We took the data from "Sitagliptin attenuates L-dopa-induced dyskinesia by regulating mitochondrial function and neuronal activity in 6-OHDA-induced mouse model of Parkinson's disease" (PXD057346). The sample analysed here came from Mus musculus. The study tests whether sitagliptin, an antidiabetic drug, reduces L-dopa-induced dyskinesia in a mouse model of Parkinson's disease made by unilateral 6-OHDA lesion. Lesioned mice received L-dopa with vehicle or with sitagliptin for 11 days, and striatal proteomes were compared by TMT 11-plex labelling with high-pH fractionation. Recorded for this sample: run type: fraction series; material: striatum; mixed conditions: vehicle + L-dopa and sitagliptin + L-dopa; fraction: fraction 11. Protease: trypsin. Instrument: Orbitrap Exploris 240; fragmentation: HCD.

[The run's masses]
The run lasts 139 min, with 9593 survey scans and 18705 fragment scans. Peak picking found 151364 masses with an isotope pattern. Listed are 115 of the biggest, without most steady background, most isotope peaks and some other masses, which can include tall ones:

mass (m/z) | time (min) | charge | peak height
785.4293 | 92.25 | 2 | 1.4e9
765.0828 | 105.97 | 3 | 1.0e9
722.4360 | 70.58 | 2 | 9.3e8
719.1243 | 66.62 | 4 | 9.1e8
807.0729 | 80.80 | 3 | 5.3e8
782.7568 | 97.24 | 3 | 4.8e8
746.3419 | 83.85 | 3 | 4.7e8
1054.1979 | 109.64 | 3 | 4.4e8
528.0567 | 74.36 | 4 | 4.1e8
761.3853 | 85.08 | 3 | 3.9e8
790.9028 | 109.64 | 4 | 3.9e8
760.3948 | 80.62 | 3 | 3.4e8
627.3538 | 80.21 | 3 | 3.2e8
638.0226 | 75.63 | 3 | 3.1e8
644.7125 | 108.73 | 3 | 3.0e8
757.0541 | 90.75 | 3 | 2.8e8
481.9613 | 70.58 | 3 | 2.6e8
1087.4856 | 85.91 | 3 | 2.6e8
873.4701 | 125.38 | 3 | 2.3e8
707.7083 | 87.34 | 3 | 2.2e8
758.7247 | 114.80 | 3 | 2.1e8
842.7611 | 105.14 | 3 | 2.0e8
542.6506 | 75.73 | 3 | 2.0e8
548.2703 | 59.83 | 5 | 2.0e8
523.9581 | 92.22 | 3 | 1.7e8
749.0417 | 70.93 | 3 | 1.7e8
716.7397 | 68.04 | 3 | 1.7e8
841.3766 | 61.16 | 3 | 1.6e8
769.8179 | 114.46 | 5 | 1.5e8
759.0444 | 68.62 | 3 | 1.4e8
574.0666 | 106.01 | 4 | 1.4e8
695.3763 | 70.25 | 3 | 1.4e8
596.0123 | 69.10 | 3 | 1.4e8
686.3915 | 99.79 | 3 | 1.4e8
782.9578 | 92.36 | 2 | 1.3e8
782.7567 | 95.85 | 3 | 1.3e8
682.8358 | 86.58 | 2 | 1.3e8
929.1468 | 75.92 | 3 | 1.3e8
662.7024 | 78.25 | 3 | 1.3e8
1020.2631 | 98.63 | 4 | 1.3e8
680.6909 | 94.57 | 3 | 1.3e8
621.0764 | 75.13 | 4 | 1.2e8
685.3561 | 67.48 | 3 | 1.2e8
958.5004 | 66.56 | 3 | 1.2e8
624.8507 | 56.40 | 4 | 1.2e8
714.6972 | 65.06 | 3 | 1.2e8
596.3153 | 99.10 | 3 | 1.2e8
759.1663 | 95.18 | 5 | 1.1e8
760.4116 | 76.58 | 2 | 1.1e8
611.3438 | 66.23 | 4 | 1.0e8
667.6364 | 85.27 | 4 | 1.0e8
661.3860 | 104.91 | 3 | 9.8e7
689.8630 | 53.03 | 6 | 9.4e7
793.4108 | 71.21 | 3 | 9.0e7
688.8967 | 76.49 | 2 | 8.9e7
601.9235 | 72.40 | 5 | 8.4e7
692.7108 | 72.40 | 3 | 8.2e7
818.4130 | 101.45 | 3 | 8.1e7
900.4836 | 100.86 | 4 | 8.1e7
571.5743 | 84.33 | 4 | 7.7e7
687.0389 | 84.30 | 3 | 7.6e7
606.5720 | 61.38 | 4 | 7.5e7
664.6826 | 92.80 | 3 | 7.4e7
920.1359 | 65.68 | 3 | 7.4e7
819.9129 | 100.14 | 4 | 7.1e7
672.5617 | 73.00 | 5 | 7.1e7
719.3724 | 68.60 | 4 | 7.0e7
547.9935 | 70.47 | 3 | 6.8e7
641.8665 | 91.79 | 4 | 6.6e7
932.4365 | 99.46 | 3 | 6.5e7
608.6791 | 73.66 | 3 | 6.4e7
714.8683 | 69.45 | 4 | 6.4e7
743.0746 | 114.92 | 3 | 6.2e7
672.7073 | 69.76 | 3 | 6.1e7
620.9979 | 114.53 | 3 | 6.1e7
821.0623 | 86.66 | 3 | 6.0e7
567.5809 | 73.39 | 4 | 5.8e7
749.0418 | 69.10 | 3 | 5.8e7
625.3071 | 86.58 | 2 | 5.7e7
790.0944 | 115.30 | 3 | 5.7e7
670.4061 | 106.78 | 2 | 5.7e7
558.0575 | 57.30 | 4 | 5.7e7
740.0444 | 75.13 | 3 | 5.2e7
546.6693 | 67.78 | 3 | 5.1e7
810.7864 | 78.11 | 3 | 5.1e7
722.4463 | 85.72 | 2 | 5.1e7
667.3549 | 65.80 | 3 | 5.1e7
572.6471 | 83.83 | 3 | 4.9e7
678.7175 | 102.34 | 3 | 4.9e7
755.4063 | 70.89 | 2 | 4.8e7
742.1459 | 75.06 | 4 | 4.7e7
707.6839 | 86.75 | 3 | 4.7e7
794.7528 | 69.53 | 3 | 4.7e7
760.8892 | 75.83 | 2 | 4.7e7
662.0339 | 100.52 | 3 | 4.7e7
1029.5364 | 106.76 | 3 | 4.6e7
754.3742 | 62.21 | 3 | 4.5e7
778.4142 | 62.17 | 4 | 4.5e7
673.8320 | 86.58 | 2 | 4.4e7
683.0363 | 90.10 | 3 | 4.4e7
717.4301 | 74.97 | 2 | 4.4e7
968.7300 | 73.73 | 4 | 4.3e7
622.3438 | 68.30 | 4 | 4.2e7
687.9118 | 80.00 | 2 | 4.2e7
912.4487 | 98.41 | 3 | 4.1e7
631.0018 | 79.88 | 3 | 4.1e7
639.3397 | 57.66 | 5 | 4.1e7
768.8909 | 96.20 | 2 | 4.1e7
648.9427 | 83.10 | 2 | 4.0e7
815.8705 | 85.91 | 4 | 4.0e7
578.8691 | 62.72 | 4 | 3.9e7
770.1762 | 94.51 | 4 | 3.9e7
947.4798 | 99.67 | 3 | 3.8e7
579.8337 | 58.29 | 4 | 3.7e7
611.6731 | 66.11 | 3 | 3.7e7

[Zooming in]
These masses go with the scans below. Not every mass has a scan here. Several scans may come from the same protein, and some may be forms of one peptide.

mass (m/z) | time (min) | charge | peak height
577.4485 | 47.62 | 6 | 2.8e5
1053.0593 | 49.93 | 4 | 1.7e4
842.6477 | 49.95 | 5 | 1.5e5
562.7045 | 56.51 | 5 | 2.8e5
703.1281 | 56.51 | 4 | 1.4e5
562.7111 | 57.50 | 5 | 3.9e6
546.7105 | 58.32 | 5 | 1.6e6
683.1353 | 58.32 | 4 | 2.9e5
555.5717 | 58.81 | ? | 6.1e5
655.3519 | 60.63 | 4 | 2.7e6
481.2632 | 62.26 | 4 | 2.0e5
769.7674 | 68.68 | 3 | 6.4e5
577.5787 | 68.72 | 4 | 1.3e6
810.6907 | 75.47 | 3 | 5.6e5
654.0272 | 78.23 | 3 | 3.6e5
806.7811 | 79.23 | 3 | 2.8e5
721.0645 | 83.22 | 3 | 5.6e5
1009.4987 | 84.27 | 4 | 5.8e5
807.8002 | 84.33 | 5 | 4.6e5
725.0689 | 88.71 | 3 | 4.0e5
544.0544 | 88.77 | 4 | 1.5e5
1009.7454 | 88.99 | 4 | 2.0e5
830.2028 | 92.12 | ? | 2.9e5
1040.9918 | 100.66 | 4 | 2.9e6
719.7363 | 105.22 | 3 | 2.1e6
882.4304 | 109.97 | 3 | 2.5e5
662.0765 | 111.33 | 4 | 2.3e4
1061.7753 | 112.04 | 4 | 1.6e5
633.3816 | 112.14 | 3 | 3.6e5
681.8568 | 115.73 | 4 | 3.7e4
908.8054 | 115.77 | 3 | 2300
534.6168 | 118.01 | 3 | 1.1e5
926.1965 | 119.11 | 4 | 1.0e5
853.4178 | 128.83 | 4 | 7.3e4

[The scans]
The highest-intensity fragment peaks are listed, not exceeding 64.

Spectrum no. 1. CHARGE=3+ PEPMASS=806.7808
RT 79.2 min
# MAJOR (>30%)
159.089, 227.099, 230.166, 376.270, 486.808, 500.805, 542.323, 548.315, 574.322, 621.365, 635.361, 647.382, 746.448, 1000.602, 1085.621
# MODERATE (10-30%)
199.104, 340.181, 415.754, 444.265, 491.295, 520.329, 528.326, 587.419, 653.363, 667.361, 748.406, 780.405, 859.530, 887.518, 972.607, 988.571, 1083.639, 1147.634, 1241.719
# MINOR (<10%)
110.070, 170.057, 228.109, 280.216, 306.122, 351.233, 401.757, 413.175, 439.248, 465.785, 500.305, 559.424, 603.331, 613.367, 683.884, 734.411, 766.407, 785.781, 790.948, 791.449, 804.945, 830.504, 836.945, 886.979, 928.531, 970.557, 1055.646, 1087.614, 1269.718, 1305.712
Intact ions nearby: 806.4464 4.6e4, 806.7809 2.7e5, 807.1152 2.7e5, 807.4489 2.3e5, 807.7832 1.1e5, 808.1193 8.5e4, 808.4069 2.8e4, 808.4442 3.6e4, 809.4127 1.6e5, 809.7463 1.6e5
Ion assignments: 376.270: y1; 491.295: y2; 548.315: y3; 647.382: y4; 746.448: y5; 859.530: y6; 988.571: y7; 1085.621: y8; 766.407: y11++; 587.419: b1; 351.233: b2++; 830.504: b3; 415.754: b3++; 887.518: b4; 444.265: b4++; 1000.602: b5; 500.805: b5++; 1147.634: b6; 574.322: b6++; 667.361: b7++; 780.405: b9++; 836.945: b10++; 970.557: y7-H2O; 734.411: y11-CH4SO++; 1083.639: b6-CH4SO; 1269.718: b7-CH4SO; 559.424: a1; 972.607: a5; 199.104: internal PE-CO; 227.099: internal PE; 340.181: internal PEL; 413.175: internal WPE; 439.248: internal PELV; 159.089: immonium W; 230.166: tag ion
Plausible peptides:
- (tmt)-K(tmt)NEGLM(ox)WPELVVGDK(tmt) | very high, 99%
Source protein: NudC domain-containing protein 1 (Nudcd1, Q6PIP5)

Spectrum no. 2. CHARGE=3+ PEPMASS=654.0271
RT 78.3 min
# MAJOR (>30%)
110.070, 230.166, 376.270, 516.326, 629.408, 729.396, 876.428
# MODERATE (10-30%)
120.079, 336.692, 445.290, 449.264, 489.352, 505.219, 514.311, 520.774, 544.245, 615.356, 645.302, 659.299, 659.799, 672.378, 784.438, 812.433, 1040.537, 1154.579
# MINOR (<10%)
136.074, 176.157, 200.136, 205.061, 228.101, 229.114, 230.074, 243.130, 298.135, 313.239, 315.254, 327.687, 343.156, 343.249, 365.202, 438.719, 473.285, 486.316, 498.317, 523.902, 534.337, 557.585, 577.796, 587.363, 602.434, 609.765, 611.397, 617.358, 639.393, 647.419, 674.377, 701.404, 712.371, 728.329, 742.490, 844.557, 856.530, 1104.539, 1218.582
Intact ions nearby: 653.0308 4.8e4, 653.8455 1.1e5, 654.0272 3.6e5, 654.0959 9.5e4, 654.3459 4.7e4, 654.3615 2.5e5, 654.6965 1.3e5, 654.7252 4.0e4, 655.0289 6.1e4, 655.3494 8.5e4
Ion assignments: none made
Plausible peptides: no peptide assigned

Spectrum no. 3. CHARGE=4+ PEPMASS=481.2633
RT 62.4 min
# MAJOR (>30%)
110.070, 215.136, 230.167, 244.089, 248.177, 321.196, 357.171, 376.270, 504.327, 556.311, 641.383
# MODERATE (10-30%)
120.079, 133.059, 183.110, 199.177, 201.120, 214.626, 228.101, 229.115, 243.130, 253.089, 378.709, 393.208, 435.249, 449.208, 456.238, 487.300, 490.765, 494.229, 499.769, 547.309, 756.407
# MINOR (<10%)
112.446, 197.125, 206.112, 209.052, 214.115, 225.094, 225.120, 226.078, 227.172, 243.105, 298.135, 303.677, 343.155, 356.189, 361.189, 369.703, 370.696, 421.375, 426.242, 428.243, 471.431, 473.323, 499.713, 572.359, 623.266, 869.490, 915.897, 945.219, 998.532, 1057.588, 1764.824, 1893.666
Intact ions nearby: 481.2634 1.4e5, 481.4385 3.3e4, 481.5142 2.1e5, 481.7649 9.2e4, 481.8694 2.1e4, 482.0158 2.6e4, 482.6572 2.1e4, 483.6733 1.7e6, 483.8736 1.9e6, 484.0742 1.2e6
Ion assignments: 376.270: y1; 504.327: y2; 641.383: y3; 321.196: y3++; 756.407: y4; 378.709: y4++; 869.490: y5; 435.249: y5++; 998.532: y6; 499.769: y6++; 556.311: y7++; 229.115: b2; 357.171: b3; 456.238: b4; 487.300: y2-NH3; 369.703: y4-H2O++; 426.242: y5-H2O++; 490.765: y6-H2O++; 547.309: y7-H2O++; 201.120: a2; 428.243: a4; 199.177: internal LL-CO; 214.115: internal VN; 215.136: internal LE-CO; 225.094: internal DH-CO; 225.120: internal LE-H2O; 227.172: internal LL; 243.105: internal NQ; 243.130: internal LE; 244.089: internal DQ; 253.089: internal DH; 343.155: internal DQV; 356.189: internal NQL; 494.229: internal LDHQ; 110.070: immonium H; 230.167: tag ion
Plausible peptides:
- IDQVNQLLELDHQK(tmt) | very high, 99%
Source protein: Isoform 2 of COP9 signalosome complex subunit 2 (Cops2, P61202-2) (or a close relative)

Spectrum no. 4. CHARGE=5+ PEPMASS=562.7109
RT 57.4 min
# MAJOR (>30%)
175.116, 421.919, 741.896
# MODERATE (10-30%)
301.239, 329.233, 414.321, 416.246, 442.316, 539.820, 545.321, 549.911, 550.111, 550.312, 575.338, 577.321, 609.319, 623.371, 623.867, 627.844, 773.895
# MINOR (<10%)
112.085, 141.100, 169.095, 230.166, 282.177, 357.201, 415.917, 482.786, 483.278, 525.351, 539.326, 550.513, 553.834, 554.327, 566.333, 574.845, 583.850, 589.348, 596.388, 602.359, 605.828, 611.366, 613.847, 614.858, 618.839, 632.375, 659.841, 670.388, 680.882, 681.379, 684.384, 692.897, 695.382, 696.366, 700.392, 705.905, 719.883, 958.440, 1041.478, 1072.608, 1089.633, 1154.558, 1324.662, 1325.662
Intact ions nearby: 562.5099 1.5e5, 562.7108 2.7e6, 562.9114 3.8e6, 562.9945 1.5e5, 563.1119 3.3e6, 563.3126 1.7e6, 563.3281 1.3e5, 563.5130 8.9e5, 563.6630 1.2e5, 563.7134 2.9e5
Ion assignments: 175.116: y1; 357.201: y6++; 583.850: y10++; 632.375: y11++; 421.919: y11+++; 329.233: b1; 442.316: b2; 589.348: b3; 609.319: b9++; 659.841: b10++; 773.895: b12++; 695.382: y6-H2O; 696.366: y6-NH3; 482.786: y8-H2O++; 483.278: y8-NH3++; 539.326: y9-H2O++; 539.820: y9-NH3++; 574.845: y10-H2O++; 575.338: y10-NH3++; 623.371: y11-H2O++; 623.867: y11-NH3++; 680.882: y12-H2O++; 681.379: y12-NH3++; 525.351: b3-CH4SO; 596.388: b4-CH4SO; 301.239: a1; 414.321: a2; 549.911: precursor-CH4SO^5; 141.100: internal PA-CO; 169.095: internal PA; 282.177: internal PAL; 112.085: immonium R-NH3; 230.166: tag ion; 550.111: precursor-CH4SO^5 isotope; 550.312: precursor-CH4SO^5 2nd isotope; 550.513: precursor-CH4SO^5 3rd isotope
Plausible peptides:
- (tmt)-VIM(ox)ATNRADTLDPALLRPGRLDR | high, 90%
Source protein: 26S proteasome regulatory subunit 6B (Psmc4, P54775)

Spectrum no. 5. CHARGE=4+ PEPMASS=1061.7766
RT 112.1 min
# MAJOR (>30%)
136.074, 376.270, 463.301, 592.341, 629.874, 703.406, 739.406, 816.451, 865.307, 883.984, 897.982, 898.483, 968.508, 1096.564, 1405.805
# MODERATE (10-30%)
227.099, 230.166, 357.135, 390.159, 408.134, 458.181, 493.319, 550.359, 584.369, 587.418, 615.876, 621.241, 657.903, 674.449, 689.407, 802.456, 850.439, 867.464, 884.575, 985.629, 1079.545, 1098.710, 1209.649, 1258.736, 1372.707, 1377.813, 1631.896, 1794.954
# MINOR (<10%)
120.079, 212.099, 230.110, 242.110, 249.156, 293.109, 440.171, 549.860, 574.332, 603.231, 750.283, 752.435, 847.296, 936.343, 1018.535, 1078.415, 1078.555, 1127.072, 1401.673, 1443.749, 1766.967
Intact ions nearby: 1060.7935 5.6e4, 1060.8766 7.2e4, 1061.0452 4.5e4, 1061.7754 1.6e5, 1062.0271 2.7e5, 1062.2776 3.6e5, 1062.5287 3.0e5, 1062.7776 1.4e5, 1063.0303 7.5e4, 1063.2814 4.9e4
Ion assignments: 376.270: y1; 463.301: y2; 592.341: y3; 739.406: y4; 867.464: y5; 968.508: y6; 1096.564: y7; 1209.649: y8; 1372.707: y9; 1443.749: y10; 587.418: b1; 674.449: b2; 884.575: b4; 985.629: b5; 493.319: b5++; 1098.710: b6; 549.860: b6++; 1258.736: b7; 629.874: b7++; 1405.805: b8; 703.406: b8++; 1631.896: b10; 816.451: b10++; 1794.954: b11; 897.982: b11++; 1018.535: b14++; 574.332: y3-H2O; 850.439: y5-NH3; 1078.555: y7-H2O; 1079.545: y7-NH3; 1377.813: a8; 1766.967: a11; 212.099: internal QT-H2O; 227.099: internal PE; 230.110: internal QT; 242.110: internal PGS; 293.109: internal EY; 390.159: internal PEY; 408.134: internal YED; 120.079: immonium F; 136.074: immonium Y; 230.166: tag ion; 550.359: b6++ isotope; 898.483: b11++ isotope
Plausible peptides:
- (tmt)-K(tmt)SPLTIC(cam)FPEYPGSNTYEDAAAYIQTQFESK(tmt) via the M+1 peak | low, 60%
- (tmt)-K(tmt)SPLTIC(cam)FPEYPGSN(deam)TYEDAAAYIQTQFESK(tmt) | very low, 25%
The 1 Da shift has two readings: isotope or deamidation.
Source protein: Guanine nucleotide-binding protein G(o) subunit alpha (Gnao1, P18872)

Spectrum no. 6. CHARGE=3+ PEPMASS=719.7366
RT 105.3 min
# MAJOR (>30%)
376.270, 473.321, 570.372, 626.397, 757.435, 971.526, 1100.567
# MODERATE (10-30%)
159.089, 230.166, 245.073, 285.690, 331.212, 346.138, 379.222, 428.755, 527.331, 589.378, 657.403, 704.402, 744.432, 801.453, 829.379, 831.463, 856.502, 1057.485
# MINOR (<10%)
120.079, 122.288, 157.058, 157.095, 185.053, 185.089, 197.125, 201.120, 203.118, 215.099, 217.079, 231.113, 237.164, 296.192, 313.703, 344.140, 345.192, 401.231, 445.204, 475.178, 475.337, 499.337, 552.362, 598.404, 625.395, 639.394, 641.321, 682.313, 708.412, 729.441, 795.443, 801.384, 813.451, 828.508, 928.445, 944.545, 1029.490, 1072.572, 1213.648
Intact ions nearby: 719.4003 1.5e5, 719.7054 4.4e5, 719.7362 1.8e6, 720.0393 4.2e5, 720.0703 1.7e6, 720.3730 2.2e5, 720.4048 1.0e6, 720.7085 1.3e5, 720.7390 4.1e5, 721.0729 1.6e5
Ion assignments: 376.270: y1; 473.321: y2; 237.164: y2++; 570.372: y3; 285.690: y3++; 657.403: y4; 744.432: y5; 831.463: y6; 944.545: y7; 331.212: b1; 527.331: b3; 626.397: b4; 757.435: b5; 856.502: b6; 971.526: b7; 1100.567: b8; 1213.648: b9; 552.362: y3-H2O; 639.394: y4-H2O; 813.451: y6-H2O; 499.337: a3; 598.404: a4; 729.441: a5; 828.508: a6; 1072.572: a8; 157.095: internal SP-CO; 185.089: internal SP; 197.125: internal PV; 201.120: internal LS; 203.118: internal VM-CO; 215.099: internal VD; 217.079: internal DE-CO; 231.113: internal VM; 245.073: internal DE; 296.192: internal PVV; 344.140: internal VDE; 346.138: internal MVD; 401.231: internal ILSS; 445.204: internal VMVD; 475.178: internal MVDE; 641.321: internal PVVMVD; 230.166: tag ion
Plausible peptides:
- (tmt)-TPVVMVDEILSSSPPK(tmt) | very high, 99%
Source protein: Sodium/potassium/calcium exchanger 4 (Slc24a4, Q8CGQ8)

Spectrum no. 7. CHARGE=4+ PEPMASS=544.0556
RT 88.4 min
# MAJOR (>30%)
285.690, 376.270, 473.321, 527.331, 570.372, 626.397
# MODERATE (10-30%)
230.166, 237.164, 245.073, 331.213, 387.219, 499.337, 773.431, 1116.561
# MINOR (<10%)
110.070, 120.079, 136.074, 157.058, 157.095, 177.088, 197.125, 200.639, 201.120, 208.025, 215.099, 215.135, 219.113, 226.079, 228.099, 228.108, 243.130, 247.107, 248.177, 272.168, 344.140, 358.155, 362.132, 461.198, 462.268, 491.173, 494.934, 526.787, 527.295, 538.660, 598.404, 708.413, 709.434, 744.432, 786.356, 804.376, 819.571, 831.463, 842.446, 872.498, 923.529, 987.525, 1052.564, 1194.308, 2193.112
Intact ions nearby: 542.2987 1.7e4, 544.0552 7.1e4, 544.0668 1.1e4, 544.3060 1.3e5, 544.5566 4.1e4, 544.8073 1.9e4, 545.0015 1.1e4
Relative to scan 6, this peptide measures about 16.01 Da heavier. The peaks in common include that scan's b4, y1, y2, y2++, y3, y3++, y5 and y6. Moved by the same mass: scan 6's b5 to 773.431, b6 to 872.498, b7 to 987.525, b8 to 1116.561.
Ion assignments: 376.270: y1; 473.321: y2; 237.164: y2++; 570.372: y3; 285.690: y3++; 744.432: y5; 831.463: y6; 331.213: b1; 527.331: b3; 626.397: b4; 773.431: b5; 872.498: b6; 987.525: b7; 1116.561: b8; 709.434: b5-CH4SO; 923.529: b7-CH4SO; 1052.564: b8-CH4SO; 499.337: a3; 598.404: a4; 197.125: internal PV; 201.120: internal LS; 215.099: internal VD; 215.135: internal EI-CO; 219.113: internal VM(ox)-CO; 243.130: internal EI; 245.073: internal DE; 247.107: internal VM(ox); 344.140: internal VDE; 358.155: internal DEI; 362.132: internal M(ox)VD; 461.198: internal VM(ox)VD; 491.173: internal M(ox)VDE; 230.166: tag ion
Plausible peptides:
- (tmt)-TPVVM(ox)VDEILSSSPPK(tmt) | very high, 99%
Source protein: Sodium/potassium/calcium exchanger 4 (Slc24a4, Q8CGQ8)

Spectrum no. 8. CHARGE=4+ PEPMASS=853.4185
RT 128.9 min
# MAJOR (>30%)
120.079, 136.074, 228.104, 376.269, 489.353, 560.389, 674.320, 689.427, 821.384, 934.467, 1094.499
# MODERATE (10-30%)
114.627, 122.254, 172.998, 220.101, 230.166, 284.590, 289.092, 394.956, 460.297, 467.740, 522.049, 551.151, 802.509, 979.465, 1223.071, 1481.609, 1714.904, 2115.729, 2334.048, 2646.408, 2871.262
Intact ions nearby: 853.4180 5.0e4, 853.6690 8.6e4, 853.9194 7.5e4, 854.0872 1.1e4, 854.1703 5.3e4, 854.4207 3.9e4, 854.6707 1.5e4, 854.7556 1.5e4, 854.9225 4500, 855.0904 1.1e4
Ion assignments: 376.269: y1; 489.353: y2; 560.389: y3; 689.427: y4; 802.509: y5; 674.320: b4; 821.384: b5; 934.467: b6; 1094.499: b7; 289.092: internal C(cam)Q; 551.151: internal C(cam)QM(ox)D; 120.079: immonium F; 136.074: immonium Y; 230.166: tag ion
Plausible peptides:
- (tmt)-QNSDFLC(cam)QM(ox)DLLQEFYETTLEALK(tmt) | high, 90%
Source protein: Isoform 2 of COP9 signalosome complex subunit 2 (Cops2, P61202-2)

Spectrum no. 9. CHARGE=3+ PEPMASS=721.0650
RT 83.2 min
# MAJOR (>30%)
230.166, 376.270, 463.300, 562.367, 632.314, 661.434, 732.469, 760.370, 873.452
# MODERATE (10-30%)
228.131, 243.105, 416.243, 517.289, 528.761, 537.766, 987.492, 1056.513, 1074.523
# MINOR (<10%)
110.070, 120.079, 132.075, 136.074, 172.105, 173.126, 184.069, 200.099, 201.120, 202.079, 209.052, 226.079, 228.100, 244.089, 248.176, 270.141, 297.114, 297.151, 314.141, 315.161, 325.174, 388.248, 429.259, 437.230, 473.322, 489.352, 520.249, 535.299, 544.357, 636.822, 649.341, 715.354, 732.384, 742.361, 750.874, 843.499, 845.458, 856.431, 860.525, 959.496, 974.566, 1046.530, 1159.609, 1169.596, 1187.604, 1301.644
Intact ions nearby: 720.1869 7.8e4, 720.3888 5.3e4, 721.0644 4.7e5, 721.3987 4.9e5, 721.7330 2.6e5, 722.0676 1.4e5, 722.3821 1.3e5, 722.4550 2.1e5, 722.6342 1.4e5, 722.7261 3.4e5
Ion assignments: 376.270: y1; 463.300: y2; 562.367: y3; 661.434: y4; 732.469: y5; 860.525: y6; 974.566: y7; 416.243: b1; 517.289: b2; 632.314: b3; 760.370: b4; 873.452: b5; 987.492: b6; 1074.523: b7; 1187.604: b8; 1301.644: b9; 544.357: y3-H2O; 843.499: y6-NH3; 742.361: b4-H2O; 856.431: b5-NH3; 1056.513: b7-H2O; 1169.596: b8-H2O; 388.248: a1; 845.458: a5; 959.496: a6; 1046.530: a7; 1159.609: a8; 172.105: internal QA-CO; 173.126: internal SL-CO; 184.069: internal NS-H2O; 200.099: internal QA; 201.120: internal SL; 202.079: internal NS; 228.131: internal LN; 243.105: internal NQ; 244.089: internal N(deam)Q; 297.151: internal LNS-H2O; 314.141: internal NQA; 315.161: internal LNS; 230.166: tag ion
Plausible peptides:
- (tmt)-WTN(deam)QLNSLNQAVVSK(tmt) | very high, 99%
Source protein: Isoform 2 of COP9 signalosome complex subunit 2 (Cops2, P61202-2) (or a close relative)

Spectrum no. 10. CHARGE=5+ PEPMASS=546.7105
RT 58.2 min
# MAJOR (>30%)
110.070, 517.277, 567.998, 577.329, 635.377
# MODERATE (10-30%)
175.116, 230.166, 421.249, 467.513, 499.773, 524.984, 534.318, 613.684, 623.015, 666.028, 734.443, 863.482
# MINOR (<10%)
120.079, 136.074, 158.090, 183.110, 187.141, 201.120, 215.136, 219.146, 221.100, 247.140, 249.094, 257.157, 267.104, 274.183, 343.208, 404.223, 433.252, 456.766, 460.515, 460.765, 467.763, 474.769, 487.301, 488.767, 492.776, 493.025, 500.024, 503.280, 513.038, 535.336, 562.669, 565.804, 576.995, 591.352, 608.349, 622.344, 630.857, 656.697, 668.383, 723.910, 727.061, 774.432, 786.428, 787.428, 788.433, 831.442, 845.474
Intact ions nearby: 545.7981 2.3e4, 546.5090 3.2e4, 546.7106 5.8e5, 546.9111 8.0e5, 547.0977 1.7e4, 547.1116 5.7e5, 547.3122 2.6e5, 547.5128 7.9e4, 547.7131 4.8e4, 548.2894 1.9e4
Ion assignments: 175.116: y1; 274.183: y2; 421.249: y3; 635.377: y5; 734.443: y6; 863.482: y7; 343.208: b4++; 488.767: b6++; 517.277: b7++; 565.804: b8++; 622.344: b9++; 534.318: b10+++; 577.329: b11+++; 623.015: b12+++; 666.028: b13+++; 158.090: y1-NH3; 257.157: y2-NH3; 404.223: y3-NH3; 845.474: y7-H2O; 668.383: b4-NH3; 831.442: b5-NH3; 183.110: internal VT-H2O; 187.141: internal TI-CO; 201.120: internal VT; 215.136: internal TI; 219.146: internal FV-CO; 247.140: internal FV; 249.094: internal EH-H2O; 267.104: internal EH; 487.301: internal K(tmt)E; 110.070: immonium H; 120.079: immonium F; 136.074: immonium Y; 230.166: tag ion
Plausible peptides:
- (tmt)-AIRDYQGPLK(tmt)EHEVTIFVR | very high, 99%
Source protein: ATP-citrate synthase (Acly, Q91V92)

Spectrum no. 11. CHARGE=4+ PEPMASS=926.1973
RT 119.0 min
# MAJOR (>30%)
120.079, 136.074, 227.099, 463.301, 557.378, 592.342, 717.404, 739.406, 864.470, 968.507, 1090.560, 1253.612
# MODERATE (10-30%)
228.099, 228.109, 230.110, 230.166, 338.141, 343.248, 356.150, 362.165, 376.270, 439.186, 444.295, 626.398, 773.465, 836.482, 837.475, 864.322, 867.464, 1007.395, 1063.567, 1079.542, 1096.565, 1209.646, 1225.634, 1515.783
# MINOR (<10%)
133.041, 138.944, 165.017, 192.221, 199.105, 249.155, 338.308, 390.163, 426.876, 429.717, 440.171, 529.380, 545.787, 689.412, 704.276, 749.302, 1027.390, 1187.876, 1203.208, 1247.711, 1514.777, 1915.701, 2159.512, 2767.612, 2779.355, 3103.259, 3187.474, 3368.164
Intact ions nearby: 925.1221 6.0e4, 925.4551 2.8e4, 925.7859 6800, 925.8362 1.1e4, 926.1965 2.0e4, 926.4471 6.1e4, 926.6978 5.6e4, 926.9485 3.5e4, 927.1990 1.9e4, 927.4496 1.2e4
Ion assignments: 376.270: y1; 463.301: y2; 592.342: y3; 739.406: y4; 867.464: y5; 968.507: y6; 1096.565: y7; 1209.646: y8; 1514.777: y11; 343.248: b1; 444.295: b2; 557.378: b3; 717.404: b4; 864.470: b5; 1090.560: b7; 1253.612: b8; 1079.542: y7-NH3; 529.380: a3; 689.412: a4; 836.482: a5; 1225.634: a8; 199.105: internal PE-CO; 227.099: internal PE; 230.110: internal QT; 356.150: internal PGSN; 120.079: immonium F; 133.041: immonium C(cam); 136.074: immonium Y; 230.166: tag ion; 1515.783: y11 isotope
Plausible peptides:
- (tmt)-LTIC(cam)FPEYPGSNTYEDAAAYIQTQFESK(tmt) | very high, 99%
Source protein: Guanine nucleotide-binding protein G(o) subunit alpha (Gnao1, P18872)

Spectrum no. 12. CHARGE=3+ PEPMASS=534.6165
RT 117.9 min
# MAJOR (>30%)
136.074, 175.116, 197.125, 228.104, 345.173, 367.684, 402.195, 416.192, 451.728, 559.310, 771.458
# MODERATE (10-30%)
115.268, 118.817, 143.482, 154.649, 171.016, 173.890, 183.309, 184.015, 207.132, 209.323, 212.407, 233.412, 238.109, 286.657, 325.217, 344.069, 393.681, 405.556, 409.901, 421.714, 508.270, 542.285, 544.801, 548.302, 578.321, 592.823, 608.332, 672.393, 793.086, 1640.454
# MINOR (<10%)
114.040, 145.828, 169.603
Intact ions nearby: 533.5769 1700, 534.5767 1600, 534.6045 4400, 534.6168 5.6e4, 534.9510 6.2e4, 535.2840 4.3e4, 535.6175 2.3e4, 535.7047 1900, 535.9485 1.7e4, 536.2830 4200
Ion assignments: none made
Plausible peptides: no peptide assigned

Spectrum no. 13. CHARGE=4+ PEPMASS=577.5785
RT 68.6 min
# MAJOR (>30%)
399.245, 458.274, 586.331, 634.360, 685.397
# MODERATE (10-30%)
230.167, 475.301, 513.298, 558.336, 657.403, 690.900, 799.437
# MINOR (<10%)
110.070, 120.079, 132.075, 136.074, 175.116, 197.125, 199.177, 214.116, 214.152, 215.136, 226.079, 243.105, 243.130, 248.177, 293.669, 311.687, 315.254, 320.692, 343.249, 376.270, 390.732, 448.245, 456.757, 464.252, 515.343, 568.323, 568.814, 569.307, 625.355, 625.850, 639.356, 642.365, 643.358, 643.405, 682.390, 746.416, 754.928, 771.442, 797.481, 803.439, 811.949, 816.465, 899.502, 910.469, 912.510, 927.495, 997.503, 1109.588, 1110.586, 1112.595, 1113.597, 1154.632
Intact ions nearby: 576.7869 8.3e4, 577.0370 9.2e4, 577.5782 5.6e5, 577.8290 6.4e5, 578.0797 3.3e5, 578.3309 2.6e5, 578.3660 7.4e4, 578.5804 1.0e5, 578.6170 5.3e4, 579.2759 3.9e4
Ion assignments: 175.116: y1; 797.481: y4; 399.245: y4++; 912.510: y5; 456.757: y5++; 513.298: y6++; 1154.632: y7; 634.360: y8++; 690.900: y9++; 754.928: y10++; 811.949: y11++; 343.249: b1; 458.274: b2; 586.331: b3; 685.397: b4; 799.437: b5; 927.495: b6; 515.343: y2-NH3; 643.405: y3-NH3; 390.732: y4-NH3++; 448.245: y5-NH3++; 568.814: y7-H2O++; 625.355: y8-H2O++; 625.850: y8-NH3++; 682.390: y9-NH3++; 746.416: y10-NH3++; 803.439: y11-NH3++; 568.323: b3-H2O; 569.307: b3-NH3; 910.469: b6-NH3; 315.254: a1; 558.336: a3; 657.403: a4; 771.442: a5; 899.502: a6; 214.116: internal VN; 215.136: internal LE-CO; 243.105: internal NQ; 243.130: internal LE; 110.070: immonium H; 230.167: tag ion
Plausible peptides:
- (tmt)-IDQVNQLLELDHQK(tmt)R | very high, 99%
Source protein: Isoform 2 of COP9 signalosome complex subunit 2 (Cops2, P61202-2) (or a close relative)

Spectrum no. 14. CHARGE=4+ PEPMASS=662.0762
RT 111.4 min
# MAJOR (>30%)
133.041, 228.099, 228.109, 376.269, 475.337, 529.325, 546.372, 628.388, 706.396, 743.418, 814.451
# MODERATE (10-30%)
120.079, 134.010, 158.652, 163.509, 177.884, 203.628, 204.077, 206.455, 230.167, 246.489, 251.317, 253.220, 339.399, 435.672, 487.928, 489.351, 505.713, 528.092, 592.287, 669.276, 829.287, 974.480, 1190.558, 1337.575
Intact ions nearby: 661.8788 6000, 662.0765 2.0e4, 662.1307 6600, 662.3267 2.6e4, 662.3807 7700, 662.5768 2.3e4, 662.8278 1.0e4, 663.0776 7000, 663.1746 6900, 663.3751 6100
Ion assignments: 376.269: y1; 475.337: y2; 546.372: y3; 706.396: y4; 529.325: b2; 628.388: b3; 743.418: b4; 814.451: b5; 974.480: b6; 1190.558: b8; 1337.575: b9; 120.079: immonium F; 133.041: immonium C(cam); 230.167: tag ion
Plausible peptides:
- (tmt)-LWVDAC(cam)SEM(ox)FGGLDIC(cam)AVK(tmt) | high, 90%
Source protein: Synapsin-2 (Syn2, Q64332)

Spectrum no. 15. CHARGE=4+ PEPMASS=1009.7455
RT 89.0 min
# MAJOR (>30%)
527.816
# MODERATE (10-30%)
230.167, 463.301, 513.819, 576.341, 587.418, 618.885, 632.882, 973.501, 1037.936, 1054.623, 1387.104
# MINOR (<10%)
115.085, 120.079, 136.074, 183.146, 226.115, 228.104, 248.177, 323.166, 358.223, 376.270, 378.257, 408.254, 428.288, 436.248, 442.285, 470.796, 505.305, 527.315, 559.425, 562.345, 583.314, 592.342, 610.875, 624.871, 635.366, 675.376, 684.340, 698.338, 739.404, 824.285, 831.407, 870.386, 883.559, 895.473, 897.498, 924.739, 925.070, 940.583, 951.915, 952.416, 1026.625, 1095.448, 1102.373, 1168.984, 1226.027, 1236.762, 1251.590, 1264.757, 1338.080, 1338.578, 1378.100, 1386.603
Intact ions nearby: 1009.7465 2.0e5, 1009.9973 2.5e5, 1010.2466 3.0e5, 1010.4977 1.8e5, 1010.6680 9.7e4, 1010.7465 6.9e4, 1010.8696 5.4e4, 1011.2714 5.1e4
Ion assignments: 376.270: y1; 463.301: y2; 592.342: y3; 739.404: y4; 973.501: y6; 1251.590: y8; 951.915: y13++; 1037.936: y15++; 1095.448: y16++; 1168.984: y17++; 1338.080: y20++; 1386.603: y21++; 924.739: y21+++; 587.418: b1; 378.257: b3++; 883.559: b4; 442.285: b4++; 940.583: b5; 470.796: b5++; 1054.623: b6; 527.816: b6++; 576.341: b7++; 1264.757: b8; 632.882: b8++; 1378.100: y21-NH3++; 559.425: a1; 1026.625: a6; 1236.762: a8; 226.115: internal PQ; 323.166: internal PPQ; 436.248: internal LPPQ; 583.314: internal PPQIF; 698.338: internal PPQIFN(deam); 120.079: immonium F; 136.074: immonium Y; 230.167: tag ion; 925.070: y21+++ isotope; 952.416: y13++ isotope; 1338.578: y20++ isotope; 1387.104: y21++ isotope
Plausible peptides:
- (tmt)-K(tmt)PAQGNPLPPQIFN(deam)GDRYC(cam)GDYDSFFESK(tmt) | very high, 98%
Source protein: SH3 domain-binding glutamic acid-rich-like protein 2 (Sh3bgrl2, Q8BG73)

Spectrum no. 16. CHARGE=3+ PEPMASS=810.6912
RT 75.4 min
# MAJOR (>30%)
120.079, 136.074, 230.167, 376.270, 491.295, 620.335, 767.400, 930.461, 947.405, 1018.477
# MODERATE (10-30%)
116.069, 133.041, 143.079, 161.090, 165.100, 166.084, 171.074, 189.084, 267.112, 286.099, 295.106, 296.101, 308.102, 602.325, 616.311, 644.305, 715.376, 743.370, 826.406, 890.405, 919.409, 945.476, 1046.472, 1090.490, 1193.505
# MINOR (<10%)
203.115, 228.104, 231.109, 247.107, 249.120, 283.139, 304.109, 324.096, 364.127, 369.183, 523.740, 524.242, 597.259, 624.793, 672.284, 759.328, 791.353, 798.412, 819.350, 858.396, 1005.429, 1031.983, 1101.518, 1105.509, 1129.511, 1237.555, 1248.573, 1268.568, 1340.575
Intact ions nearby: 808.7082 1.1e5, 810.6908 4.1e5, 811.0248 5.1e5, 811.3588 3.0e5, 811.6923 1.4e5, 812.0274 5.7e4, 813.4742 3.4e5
Ion assignments: 376.270: y1; 491.295: y2; 620.335: y3; 767.400: y4; 930.461: y5; 1090.490: y6; 1237.555: y7; 189.084: b2; 304.109: b3; 672.284: b6; 819.350: b7; 947.405: b8; 1046.472: b9; 523.740: b9++; 1193.505: b10; 597.259: b10++; 1340.575: b11; 602.325: y3-H2O; 171.074: b2-H2O; 286.099: b3-H2O; 1129.511: b10-CH4SO; 161.090: a2; 791.353: a7; 919.409: a8; 1018.477: a9; 247.107: internal VM(ox); 267.112: internal M(ox)F-CO; 295.106: internal M(ox)F; 296.101: internal C(cam)Y-CO; 308.102: internal FC(cam); 324.096: internal C(cam)Y; 369.183: internal PDR; 644.305: internal PDRFQ; 743.370: internal PDRFQV; 120.079: immonium F; 133.041: immonium C(cam); 136.074: immonium Y; 230.167: tag ion; 524.242: b9++ isotope
Plausible peptides:
- STDPDRFQVM(ox)FC(cam)YFEDK(tmt) | very high, 99%
Source protein: Phosphatidylinositol 4-kinase alpha (Pi4ka, E9Q3L2)

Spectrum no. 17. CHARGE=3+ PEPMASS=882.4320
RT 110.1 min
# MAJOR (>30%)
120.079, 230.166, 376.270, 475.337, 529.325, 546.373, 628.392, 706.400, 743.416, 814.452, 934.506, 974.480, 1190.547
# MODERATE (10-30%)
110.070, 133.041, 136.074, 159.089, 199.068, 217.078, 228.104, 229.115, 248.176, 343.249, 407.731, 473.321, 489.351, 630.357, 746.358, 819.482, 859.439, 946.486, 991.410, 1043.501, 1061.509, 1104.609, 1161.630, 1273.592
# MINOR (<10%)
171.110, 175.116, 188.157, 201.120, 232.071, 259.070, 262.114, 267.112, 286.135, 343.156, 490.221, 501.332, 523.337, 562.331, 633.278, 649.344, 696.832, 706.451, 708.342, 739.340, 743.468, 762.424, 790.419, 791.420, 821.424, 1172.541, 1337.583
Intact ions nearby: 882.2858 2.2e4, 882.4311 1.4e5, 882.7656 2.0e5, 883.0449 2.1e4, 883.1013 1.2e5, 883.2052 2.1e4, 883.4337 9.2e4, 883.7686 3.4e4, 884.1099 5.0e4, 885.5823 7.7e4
Same neutral mass as scan 14, at another charge. Recurring here: that scan's b5, b6, b8, b9, y1, y2, y3 and y4.
Ion assignments: 376.270: y1; 475.337: y2; 546.373: y3; 706.400: y4; 819.482: y5; 934.506: y6; 1104.609: y8; 1161.630: y9; 343.249: b1; 529.325: b2; 628.392: b3; 743.416: b4; 814.452: b5; 974.480: b6; 1061.509: b7; 1190.547: b8; 1337.583: b9; 1043.501: b7-H2O; 1172.541: b8-H2O; 1273.592: b9-CH4SO; 501.332: a2; 946.486: a6; 171.110: internal GL; 199.068: internal SE-H2O; 201.120: internal LD-CO; 217.078: internal SE; 229.115: internal LD; 232.071: internal AC(cam); 262.114: internal FGG; 286.135: internal VDA; 343.156: internal GGLD; 120.079: immonium F; 133.041: immonium C(cam); 159.089: immonium W; 230.166: tag ion
Plausible peptides:
- (tmt)-LWVDAC(cam)SEM(ox)FGGLDIC(cam)AVK(tmt) | very high, 99%
Source protein: Synapsin-2 (Syn2, Q64332)

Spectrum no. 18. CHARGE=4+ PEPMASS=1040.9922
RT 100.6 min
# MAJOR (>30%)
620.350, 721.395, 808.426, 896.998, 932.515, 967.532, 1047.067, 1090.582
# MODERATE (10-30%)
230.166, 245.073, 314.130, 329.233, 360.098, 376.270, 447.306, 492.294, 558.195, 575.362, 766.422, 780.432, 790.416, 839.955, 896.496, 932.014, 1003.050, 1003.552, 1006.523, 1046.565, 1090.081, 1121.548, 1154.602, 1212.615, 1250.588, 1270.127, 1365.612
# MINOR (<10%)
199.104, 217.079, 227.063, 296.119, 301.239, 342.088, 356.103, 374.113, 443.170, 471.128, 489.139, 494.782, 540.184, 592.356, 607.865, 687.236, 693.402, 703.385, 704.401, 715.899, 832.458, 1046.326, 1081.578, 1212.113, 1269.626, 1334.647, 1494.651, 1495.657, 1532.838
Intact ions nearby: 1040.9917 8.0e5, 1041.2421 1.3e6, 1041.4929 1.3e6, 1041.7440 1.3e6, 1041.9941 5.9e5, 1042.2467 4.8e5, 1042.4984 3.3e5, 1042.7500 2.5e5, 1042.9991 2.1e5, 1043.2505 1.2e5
Ion assignments: 376.270: y1; 447.306: y2; 575.362: y3; 704.401: y4; 832.458: y5; 494.782: y6++; 607.865: y8++; 715.899: y10++; 766.422: y11++; 839.955: y12++; 896.496: y13++; 932.014: y14++; 967.532: y15++; 1003.050: y16++; 1046.565: y17++; 1090.081: y18++; 1154.602: y19++; 1212.113: y20++; 1269.626: y21++; 329.233: b1; 492.294: b2; 620.350: b3; 721.395: b4; 808.426: b5; 1006.523: b7; 1121.548: b8; 1250.588: b9; 1365.612: b10; 1494.651: b11; 703.385: b4-H2O; 790.416: b5-H2O; 301.239: a1; 592.356: a3; 693.402: a4; 780.432: a5; 199.104: internal PT; 217.079: internal TD; 227.063: internal DE-H2O; 245.073: internal DE; 296.119: internal PTD-H2O; 314.130: internal PTD; 342.088: internal DED-H2O; 356.103: internal EDE-H2O; 360.098: internal DED; 374.113: internal EDE; 443.170: internal PTDE; 489.139: internal DEDE; 558.195: internal PTDED; 687.236: internal PTDEDE; 230.166: tag ion; 896.998: y13++ isotope; 932.515: y14++ isotope; 1003.552: y16++ isotope; 1047.067: y17++ isotope; 1090.582: y18++ isotope; 1212.615: y20++ isotope; 1270.127: y21++ isotope; 1495.657: b11 isotope
Plausible peptides:
- (tmt)-VYQTSPTDEDEEDDESSAAALFTSELLRQEQAK(tmt) | very high, 99%
Source protein: Traf2 and NCK-interacting protein kinase (Tnik, P83510)

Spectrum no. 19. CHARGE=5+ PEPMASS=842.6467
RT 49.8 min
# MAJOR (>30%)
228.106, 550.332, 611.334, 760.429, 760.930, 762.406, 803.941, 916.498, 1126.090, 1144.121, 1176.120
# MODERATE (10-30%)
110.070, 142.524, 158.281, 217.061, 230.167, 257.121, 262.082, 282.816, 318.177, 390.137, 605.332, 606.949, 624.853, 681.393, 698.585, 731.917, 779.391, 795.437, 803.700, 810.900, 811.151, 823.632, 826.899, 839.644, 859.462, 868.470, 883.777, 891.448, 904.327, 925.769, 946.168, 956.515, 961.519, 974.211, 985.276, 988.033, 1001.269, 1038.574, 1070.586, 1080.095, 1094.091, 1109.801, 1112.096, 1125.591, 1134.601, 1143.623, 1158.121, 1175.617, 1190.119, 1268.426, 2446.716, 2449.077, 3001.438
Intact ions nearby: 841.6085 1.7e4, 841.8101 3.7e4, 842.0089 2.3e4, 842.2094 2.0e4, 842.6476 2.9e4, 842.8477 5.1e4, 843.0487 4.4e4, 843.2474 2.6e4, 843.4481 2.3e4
Ion assignments: 550.332: y3; 762.406: y5; 891.448: y6; 624.853: y7++; 681.393: y8++; 731.917: y9++; 760.429: y10++; 803.941: y11++; 916.498: y13++; 611.334: y13+++; 262.082: b2; 390.137: b3; 1125.591: b20++; 795.437: y11-NH3++; 859.462: y12-NH3++; 230.167: tag ion; 760.930: y10++ isotope; 1126.090: b20++ isotope
Plausible peptides:
- M(ox)NQLLSRTPALSPQRPLTTQQPQSGTLK(tmt)EPDSSK(tmt) | high, 90%
Source protein: Synapsin-2 (Syn2, Q64332)

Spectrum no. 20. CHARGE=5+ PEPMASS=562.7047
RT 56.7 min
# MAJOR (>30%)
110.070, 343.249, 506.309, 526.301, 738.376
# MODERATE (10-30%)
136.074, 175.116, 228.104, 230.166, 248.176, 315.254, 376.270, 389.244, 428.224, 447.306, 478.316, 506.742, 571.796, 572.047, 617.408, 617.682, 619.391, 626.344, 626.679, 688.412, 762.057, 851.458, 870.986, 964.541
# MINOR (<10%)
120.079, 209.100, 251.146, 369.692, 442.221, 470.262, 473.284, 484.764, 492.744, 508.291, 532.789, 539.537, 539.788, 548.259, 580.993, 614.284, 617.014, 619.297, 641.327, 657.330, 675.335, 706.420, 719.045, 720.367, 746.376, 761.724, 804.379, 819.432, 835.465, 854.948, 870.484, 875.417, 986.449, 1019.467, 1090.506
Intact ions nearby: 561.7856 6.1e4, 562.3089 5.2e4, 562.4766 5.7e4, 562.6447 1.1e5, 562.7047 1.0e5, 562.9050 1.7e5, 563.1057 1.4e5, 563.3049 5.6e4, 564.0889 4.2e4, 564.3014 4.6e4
Ion assignments: 175.116: y1; 389.244: y3; 526.301: y4; 641.327: y5; 738.376: y6; 369.692: y6++; 851.458: y7; 964.541: y8; 343.249: b1; 506.309: b2; 619.391: b3; 706.420: b4; 819.432: b10++; 854.948: b11++; 508.291: y4-H2O; 720.367: y6-H2O; 688.412: b4-H2O; 315.254: a1; 478.316: a2; 209.100: internal AH; 251.146: internal HL; 473.284: internal DK(tmt); 675.335: internal SDK(tmt)D; 110.070: immonium H; 136.074: immonium Y; 230.166: tag ion
Plausible peptides:
- (tmt)-LYISQESDK(tmt)DAHLIPDHTIR | very high, 99%
Source protein: Phosphatidylinositol 4-kinase alpha (Pi4ka, E9Q3L2)

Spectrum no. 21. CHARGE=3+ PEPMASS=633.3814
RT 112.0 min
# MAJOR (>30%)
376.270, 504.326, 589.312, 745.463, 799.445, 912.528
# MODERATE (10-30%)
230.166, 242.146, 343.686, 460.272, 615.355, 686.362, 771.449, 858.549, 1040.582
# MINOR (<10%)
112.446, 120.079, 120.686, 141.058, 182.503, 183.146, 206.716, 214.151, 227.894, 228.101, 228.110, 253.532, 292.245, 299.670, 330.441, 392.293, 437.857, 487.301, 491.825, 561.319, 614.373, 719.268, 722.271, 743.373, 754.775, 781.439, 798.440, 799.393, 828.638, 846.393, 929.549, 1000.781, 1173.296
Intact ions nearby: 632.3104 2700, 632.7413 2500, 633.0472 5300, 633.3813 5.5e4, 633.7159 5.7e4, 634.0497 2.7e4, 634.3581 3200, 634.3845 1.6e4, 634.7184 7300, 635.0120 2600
Ion assignments: 376.270: y1; 504.326: y2; 745.463: y4; 858.549: y5; 460.272: b2; 589.312: b3; 686.362: b4; 799.445: b5; 912.528: b6; 1040.582: b7; 487.301: y2-NH3; 614.373: y3-H2O; 615.355: y3-NH3; 781.439: b5-H2O; 561.319: a3; 771.449: a5; 214.151: internal LQ-CO; 242.146: internal LQ; 230.166: tag ion
Plausible peptides:
- (tmt)-VMEPILQILQQK(tmt) | very high, 99%
Source protein: Phosphatidylinositol 4-kinase alpha (Pi4ka, E9Q3L2)

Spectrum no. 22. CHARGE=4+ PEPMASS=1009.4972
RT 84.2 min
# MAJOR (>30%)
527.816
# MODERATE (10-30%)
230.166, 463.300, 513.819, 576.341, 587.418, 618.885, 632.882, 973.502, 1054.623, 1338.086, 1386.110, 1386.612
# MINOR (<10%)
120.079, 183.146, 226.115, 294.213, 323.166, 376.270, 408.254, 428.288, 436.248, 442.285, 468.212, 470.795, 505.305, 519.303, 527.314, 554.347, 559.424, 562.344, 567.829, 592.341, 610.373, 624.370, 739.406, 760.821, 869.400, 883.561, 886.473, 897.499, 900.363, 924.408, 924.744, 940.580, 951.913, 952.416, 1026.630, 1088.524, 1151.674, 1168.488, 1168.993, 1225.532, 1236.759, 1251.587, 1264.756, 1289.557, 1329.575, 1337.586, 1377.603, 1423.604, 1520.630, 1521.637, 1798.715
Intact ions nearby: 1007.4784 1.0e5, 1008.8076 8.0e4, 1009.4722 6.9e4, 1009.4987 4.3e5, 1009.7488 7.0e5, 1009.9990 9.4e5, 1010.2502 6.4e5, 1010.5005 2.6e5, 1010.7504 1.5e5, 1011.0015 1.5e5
Compared with scan 15, this peptide measures about 0.99 Da lighter. Shared peaks include scan 15's b8++, y1, y2, y3, y4, y6, y8 and y13++. Moved by the same mass, divided by the ion's charge: that scan's y17++ to 1168.488, y20++ to 1337.586, y21++ to 1386.110, y21+++ to 924.408.
Ion assignments: 376.270: y1; 463.300: y2; 592.341: y3; 739.406: y4; 886.473: y5; 973.502: y6; 1088.524: y7; 1251.587: y8; 951.913: y13++; 1168.488: y17++; 1337.586: y20++; 1386.110: y21++; 924.408: y21+++; 587.418: b1; 294.213: b1++; 883.561: b4; 442.285: b4++; 940.580: b5; 470.795: b5++; 1054.623: b6; 527.816: b6++; 1151.674: b7; 576.341: b7++; 1264.756: b8; 632.882: b8++; 1377.603: y21-NH3++; 519.303: b6-NH3++; 567.829: b7-NH3++; 624.370: b8-NH3++; 559.424: a1; 1026.630: a6; 1236.759: a8; 226.115: internal PQ; 323.166: internal PPQ; 436.248: internal LPPQ; 468.212: internal PAQGN; 120.079: immonium F; 230.166: tag ion; 924.744: y21+++ isotope; 952.416: y13++ isotope; 1168.993: y17++ isotope; 1338.086: y20++ isotope; 1386.612: y21++ isotope
Plausible peptides:
- (tmt)-K(tmt)PAQGNPLPPQIFNGDRYC(cam)GDYDSFFESK(tmt) | very high, 99%
Source protein: SH3 domain-binding glutamic acid-rich-like protein 2 (Sh3bgrl2, Q8BG73)

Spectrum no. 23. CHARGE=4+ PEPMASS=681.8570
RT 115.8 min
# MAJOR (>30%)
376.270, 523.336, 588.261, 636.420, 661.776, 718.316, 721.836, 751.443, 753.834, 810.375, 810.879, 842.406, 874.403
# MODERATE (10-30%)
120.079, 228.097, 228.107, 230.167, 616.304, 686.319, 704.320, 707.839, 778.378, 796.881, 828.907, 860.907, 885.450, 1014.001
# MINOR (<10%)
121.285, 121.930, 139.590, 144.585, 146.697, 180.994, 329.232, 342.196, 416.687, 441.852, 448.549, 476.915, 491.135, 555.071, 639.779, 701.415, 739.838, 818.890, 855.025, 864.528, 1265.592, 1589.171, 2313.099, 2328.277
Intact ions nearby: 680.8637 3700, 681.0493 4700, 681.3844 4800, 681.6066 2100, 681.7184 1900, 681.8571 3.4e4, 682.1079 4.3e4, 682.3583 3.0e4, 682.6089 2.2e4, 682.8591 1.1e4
Ion assignments: 376.270: y1; 523.336: y2; 636.420: y3; 751.443: y4; 864.528: y5; 329.232: b1; 616.304: b4; 588.261: b8++; 661.776: b9++; 718.316: b10++; 753.834: b11++; 810.375: b12++; 874.403: b13++; 342.196: internal IID; 120.079: immonium F; 230.167: tag ion; 810.879: b12++ isotope
Plausible peptides:
- (tmt)-VGDDC(cam)RQDM(ox)LALQIIDLFK(tmt) | very high, 99%
Source protein: Phosphatidylinositol 4-kinase alpha (Pi4ka, E9Q3L2)

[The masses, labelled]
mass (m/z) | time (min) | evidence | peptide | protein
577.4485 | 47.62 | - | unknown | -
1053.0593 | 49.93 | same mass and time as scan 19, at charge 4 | M(ox)NQLLSRTPALSPQRPLTTQQPQSGTLK(tmt)EPDSSK(tmt) | Syn2
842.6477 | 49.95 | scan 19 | M(ox)NQLLSRTPALSPQRPLTTQQPQSGTLK(tmt)EPDSSK(tmt) | Syn2
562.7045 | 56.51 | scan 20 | (tmt)-LYISQESDK(tmt)DAHLIPDHTIR | Pi4ka
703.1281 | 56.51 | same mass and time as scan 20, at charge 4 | (tmt)-LYISQESDK(tmt)DAHLIPDHTIR | Pi4ka
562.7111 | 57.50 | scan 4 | (tmt)-VIM(ox)ATNRADTLDPALLRPGRLDR | Psmc4
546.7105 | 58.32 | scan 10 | (tmt)-AIRDYQGPLK(tmt)EHEVTIFVR | Acly
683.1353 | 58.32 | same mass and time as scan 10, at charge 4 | (tmt)-AIRDYQGPLK(tmt)EHEVTIFVR | Acly
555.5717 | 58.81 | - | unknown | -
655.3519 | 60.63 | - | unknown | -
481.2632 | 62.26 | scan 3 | IDQVNQLLELDHQK(tmt) | Cops2 (or a close relative)
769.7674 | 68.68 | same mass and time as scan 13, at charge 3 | (tmt)-IDQVNQLLELDHQK(tmt)R | Cops2 (or a close relative)
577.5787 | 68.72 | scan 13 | (tmt)-IDQVNQLLELDHQK(tmt)R | Cops2 (or a close relative)
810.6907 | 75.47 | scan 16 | STDPDRFQVM(ox)FC(cam)YFEDK(tmt) | Pi4ka
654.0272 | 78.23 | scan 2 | unknown | -
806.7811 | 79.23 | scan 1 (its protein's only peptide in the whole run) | (tmt)-K(tmt)NEGLM(ox)WPELVVGDK(tmt) | Nudcd1 (rests on one peptide)
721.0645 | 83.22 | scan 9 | (tmt)-WTN(deam)QLNSLNQAVVSK(tmt) | Cops2 (or a close relative)
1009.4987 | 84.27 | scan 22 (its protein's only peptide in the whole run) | (tmt)-K(tmt)PAQGNPLPPQIFNGDRYC(cam)GDYDSFFESK(tmt) | Sh3bgrl2 (rests on one peptide)
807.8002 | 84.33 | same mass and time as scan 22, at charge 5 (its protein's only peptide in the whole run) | (tmt)-K(tmt)PAQGNPLPPQIFNGDRYC(cam)GDYDSFFESK(tmt) | Sh3bgrl2 (rests on one peptide)
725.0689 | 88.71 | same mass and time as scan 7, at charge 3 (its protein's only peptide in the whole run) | (tmt)-TPVVM(ox)VDEILSSSPPK(tmt) | Slc24a4 (rests on one peptide)
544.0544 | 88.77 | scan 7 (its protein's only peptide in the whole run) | (tmt)-TPVVM(ox)VDEILSSSPPK(tmt) | Slc24a4 (rests on one peptide)
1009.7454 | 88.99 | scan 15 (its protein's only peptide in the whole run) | (tmt)-K(tmt)PAQGNPLPPQIFN(deam)GDRYC(cam)GDYDSFFESK(tmt) | Sh3bgrl2 (rests on one peptide)
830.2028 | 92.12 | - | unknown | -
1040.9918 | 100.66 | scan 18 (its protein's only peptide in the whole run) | (tmt)-VYQTSPTDEDEEDDESSAAALFTSELLRQEQAK(tmt) | Tnik (rests on one peptide)
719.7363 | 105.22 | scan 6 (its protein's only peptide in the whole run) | (tmt)-TPVVMVDEILSSSPPK(tmt) | Slc24a4 (rests on one peptide)
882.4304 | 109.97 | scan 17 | (tmt)-LWVDAC(cam)SEM(ox)FGGLDIC(cam)AVK(tmt) | Syn2
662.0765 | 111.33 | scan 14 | (tmt)-LWVDAC(cam)SEM(ox)FGGLDIC(cam)AVK(tmt) | Syn2
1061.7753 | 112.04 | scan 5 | (tmt)-K(tmt)SPLTIC(cam)FPEYPGSNTYEDAAAYIQTQFESK(tmt) via the M+1 peak (uncertain) | Gnao1
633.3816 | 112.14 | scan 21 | (tmt)-VMEPILQILQQK(tmt) | Pi4ka
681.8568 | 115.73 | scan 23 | (tmt)-VGDDC(cam)RQDM(ox)LALQIIDLFK(tmt) | Pi4ka
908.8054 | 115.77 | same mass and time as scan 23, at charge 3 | (tmt)-VGDDC(cam)RQDM(ox)LALQIIDLFK(tmt) | Pi4ka
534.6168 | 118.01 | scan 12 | unknown | -
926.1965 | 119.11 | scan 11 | (tmt)-LTIC(cam)FPEYPGSNTYEDAAAYIQTQFESK(tmt) | Gnao1
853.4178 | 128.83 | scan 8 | (tmt)-QNSDFLC(cam)QM(ox)DLLQEFYETTLEALK(tmt) | Cops2

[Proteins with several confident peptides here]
- Scans 3, 8, 9 and 13: 4 peptides of Isoform 2 of COP9 signalosome complex subunit 2 (Cops2, P61202-2). These scans cover residues 124-147, 409-423 and 434-448 of its 450 residues. 3 of the peptides could also come from a close relative.
- Scans 5 and 11: 2 peptides of Guanine nucleotide-binding protein G(o) subunit alpha (Gnao1, P18872). These scans cover residues 281-311 of its 354 residues.
- Scans 14, 17 and 19: 2 peptides of Synapsin-2 (Syn2, Q64332). These scans cover residues 356-374 and 415-448 of its 586 residues.
- Scans 16, 20, 21 and 23: 4 peptides of Phosphatidylinositol 4-kinase alpha (Pi4ka, E9Q3L2). These scans cover residues 602-621, 636-647, 910-926 and 1854-1872 of its 2105 residues.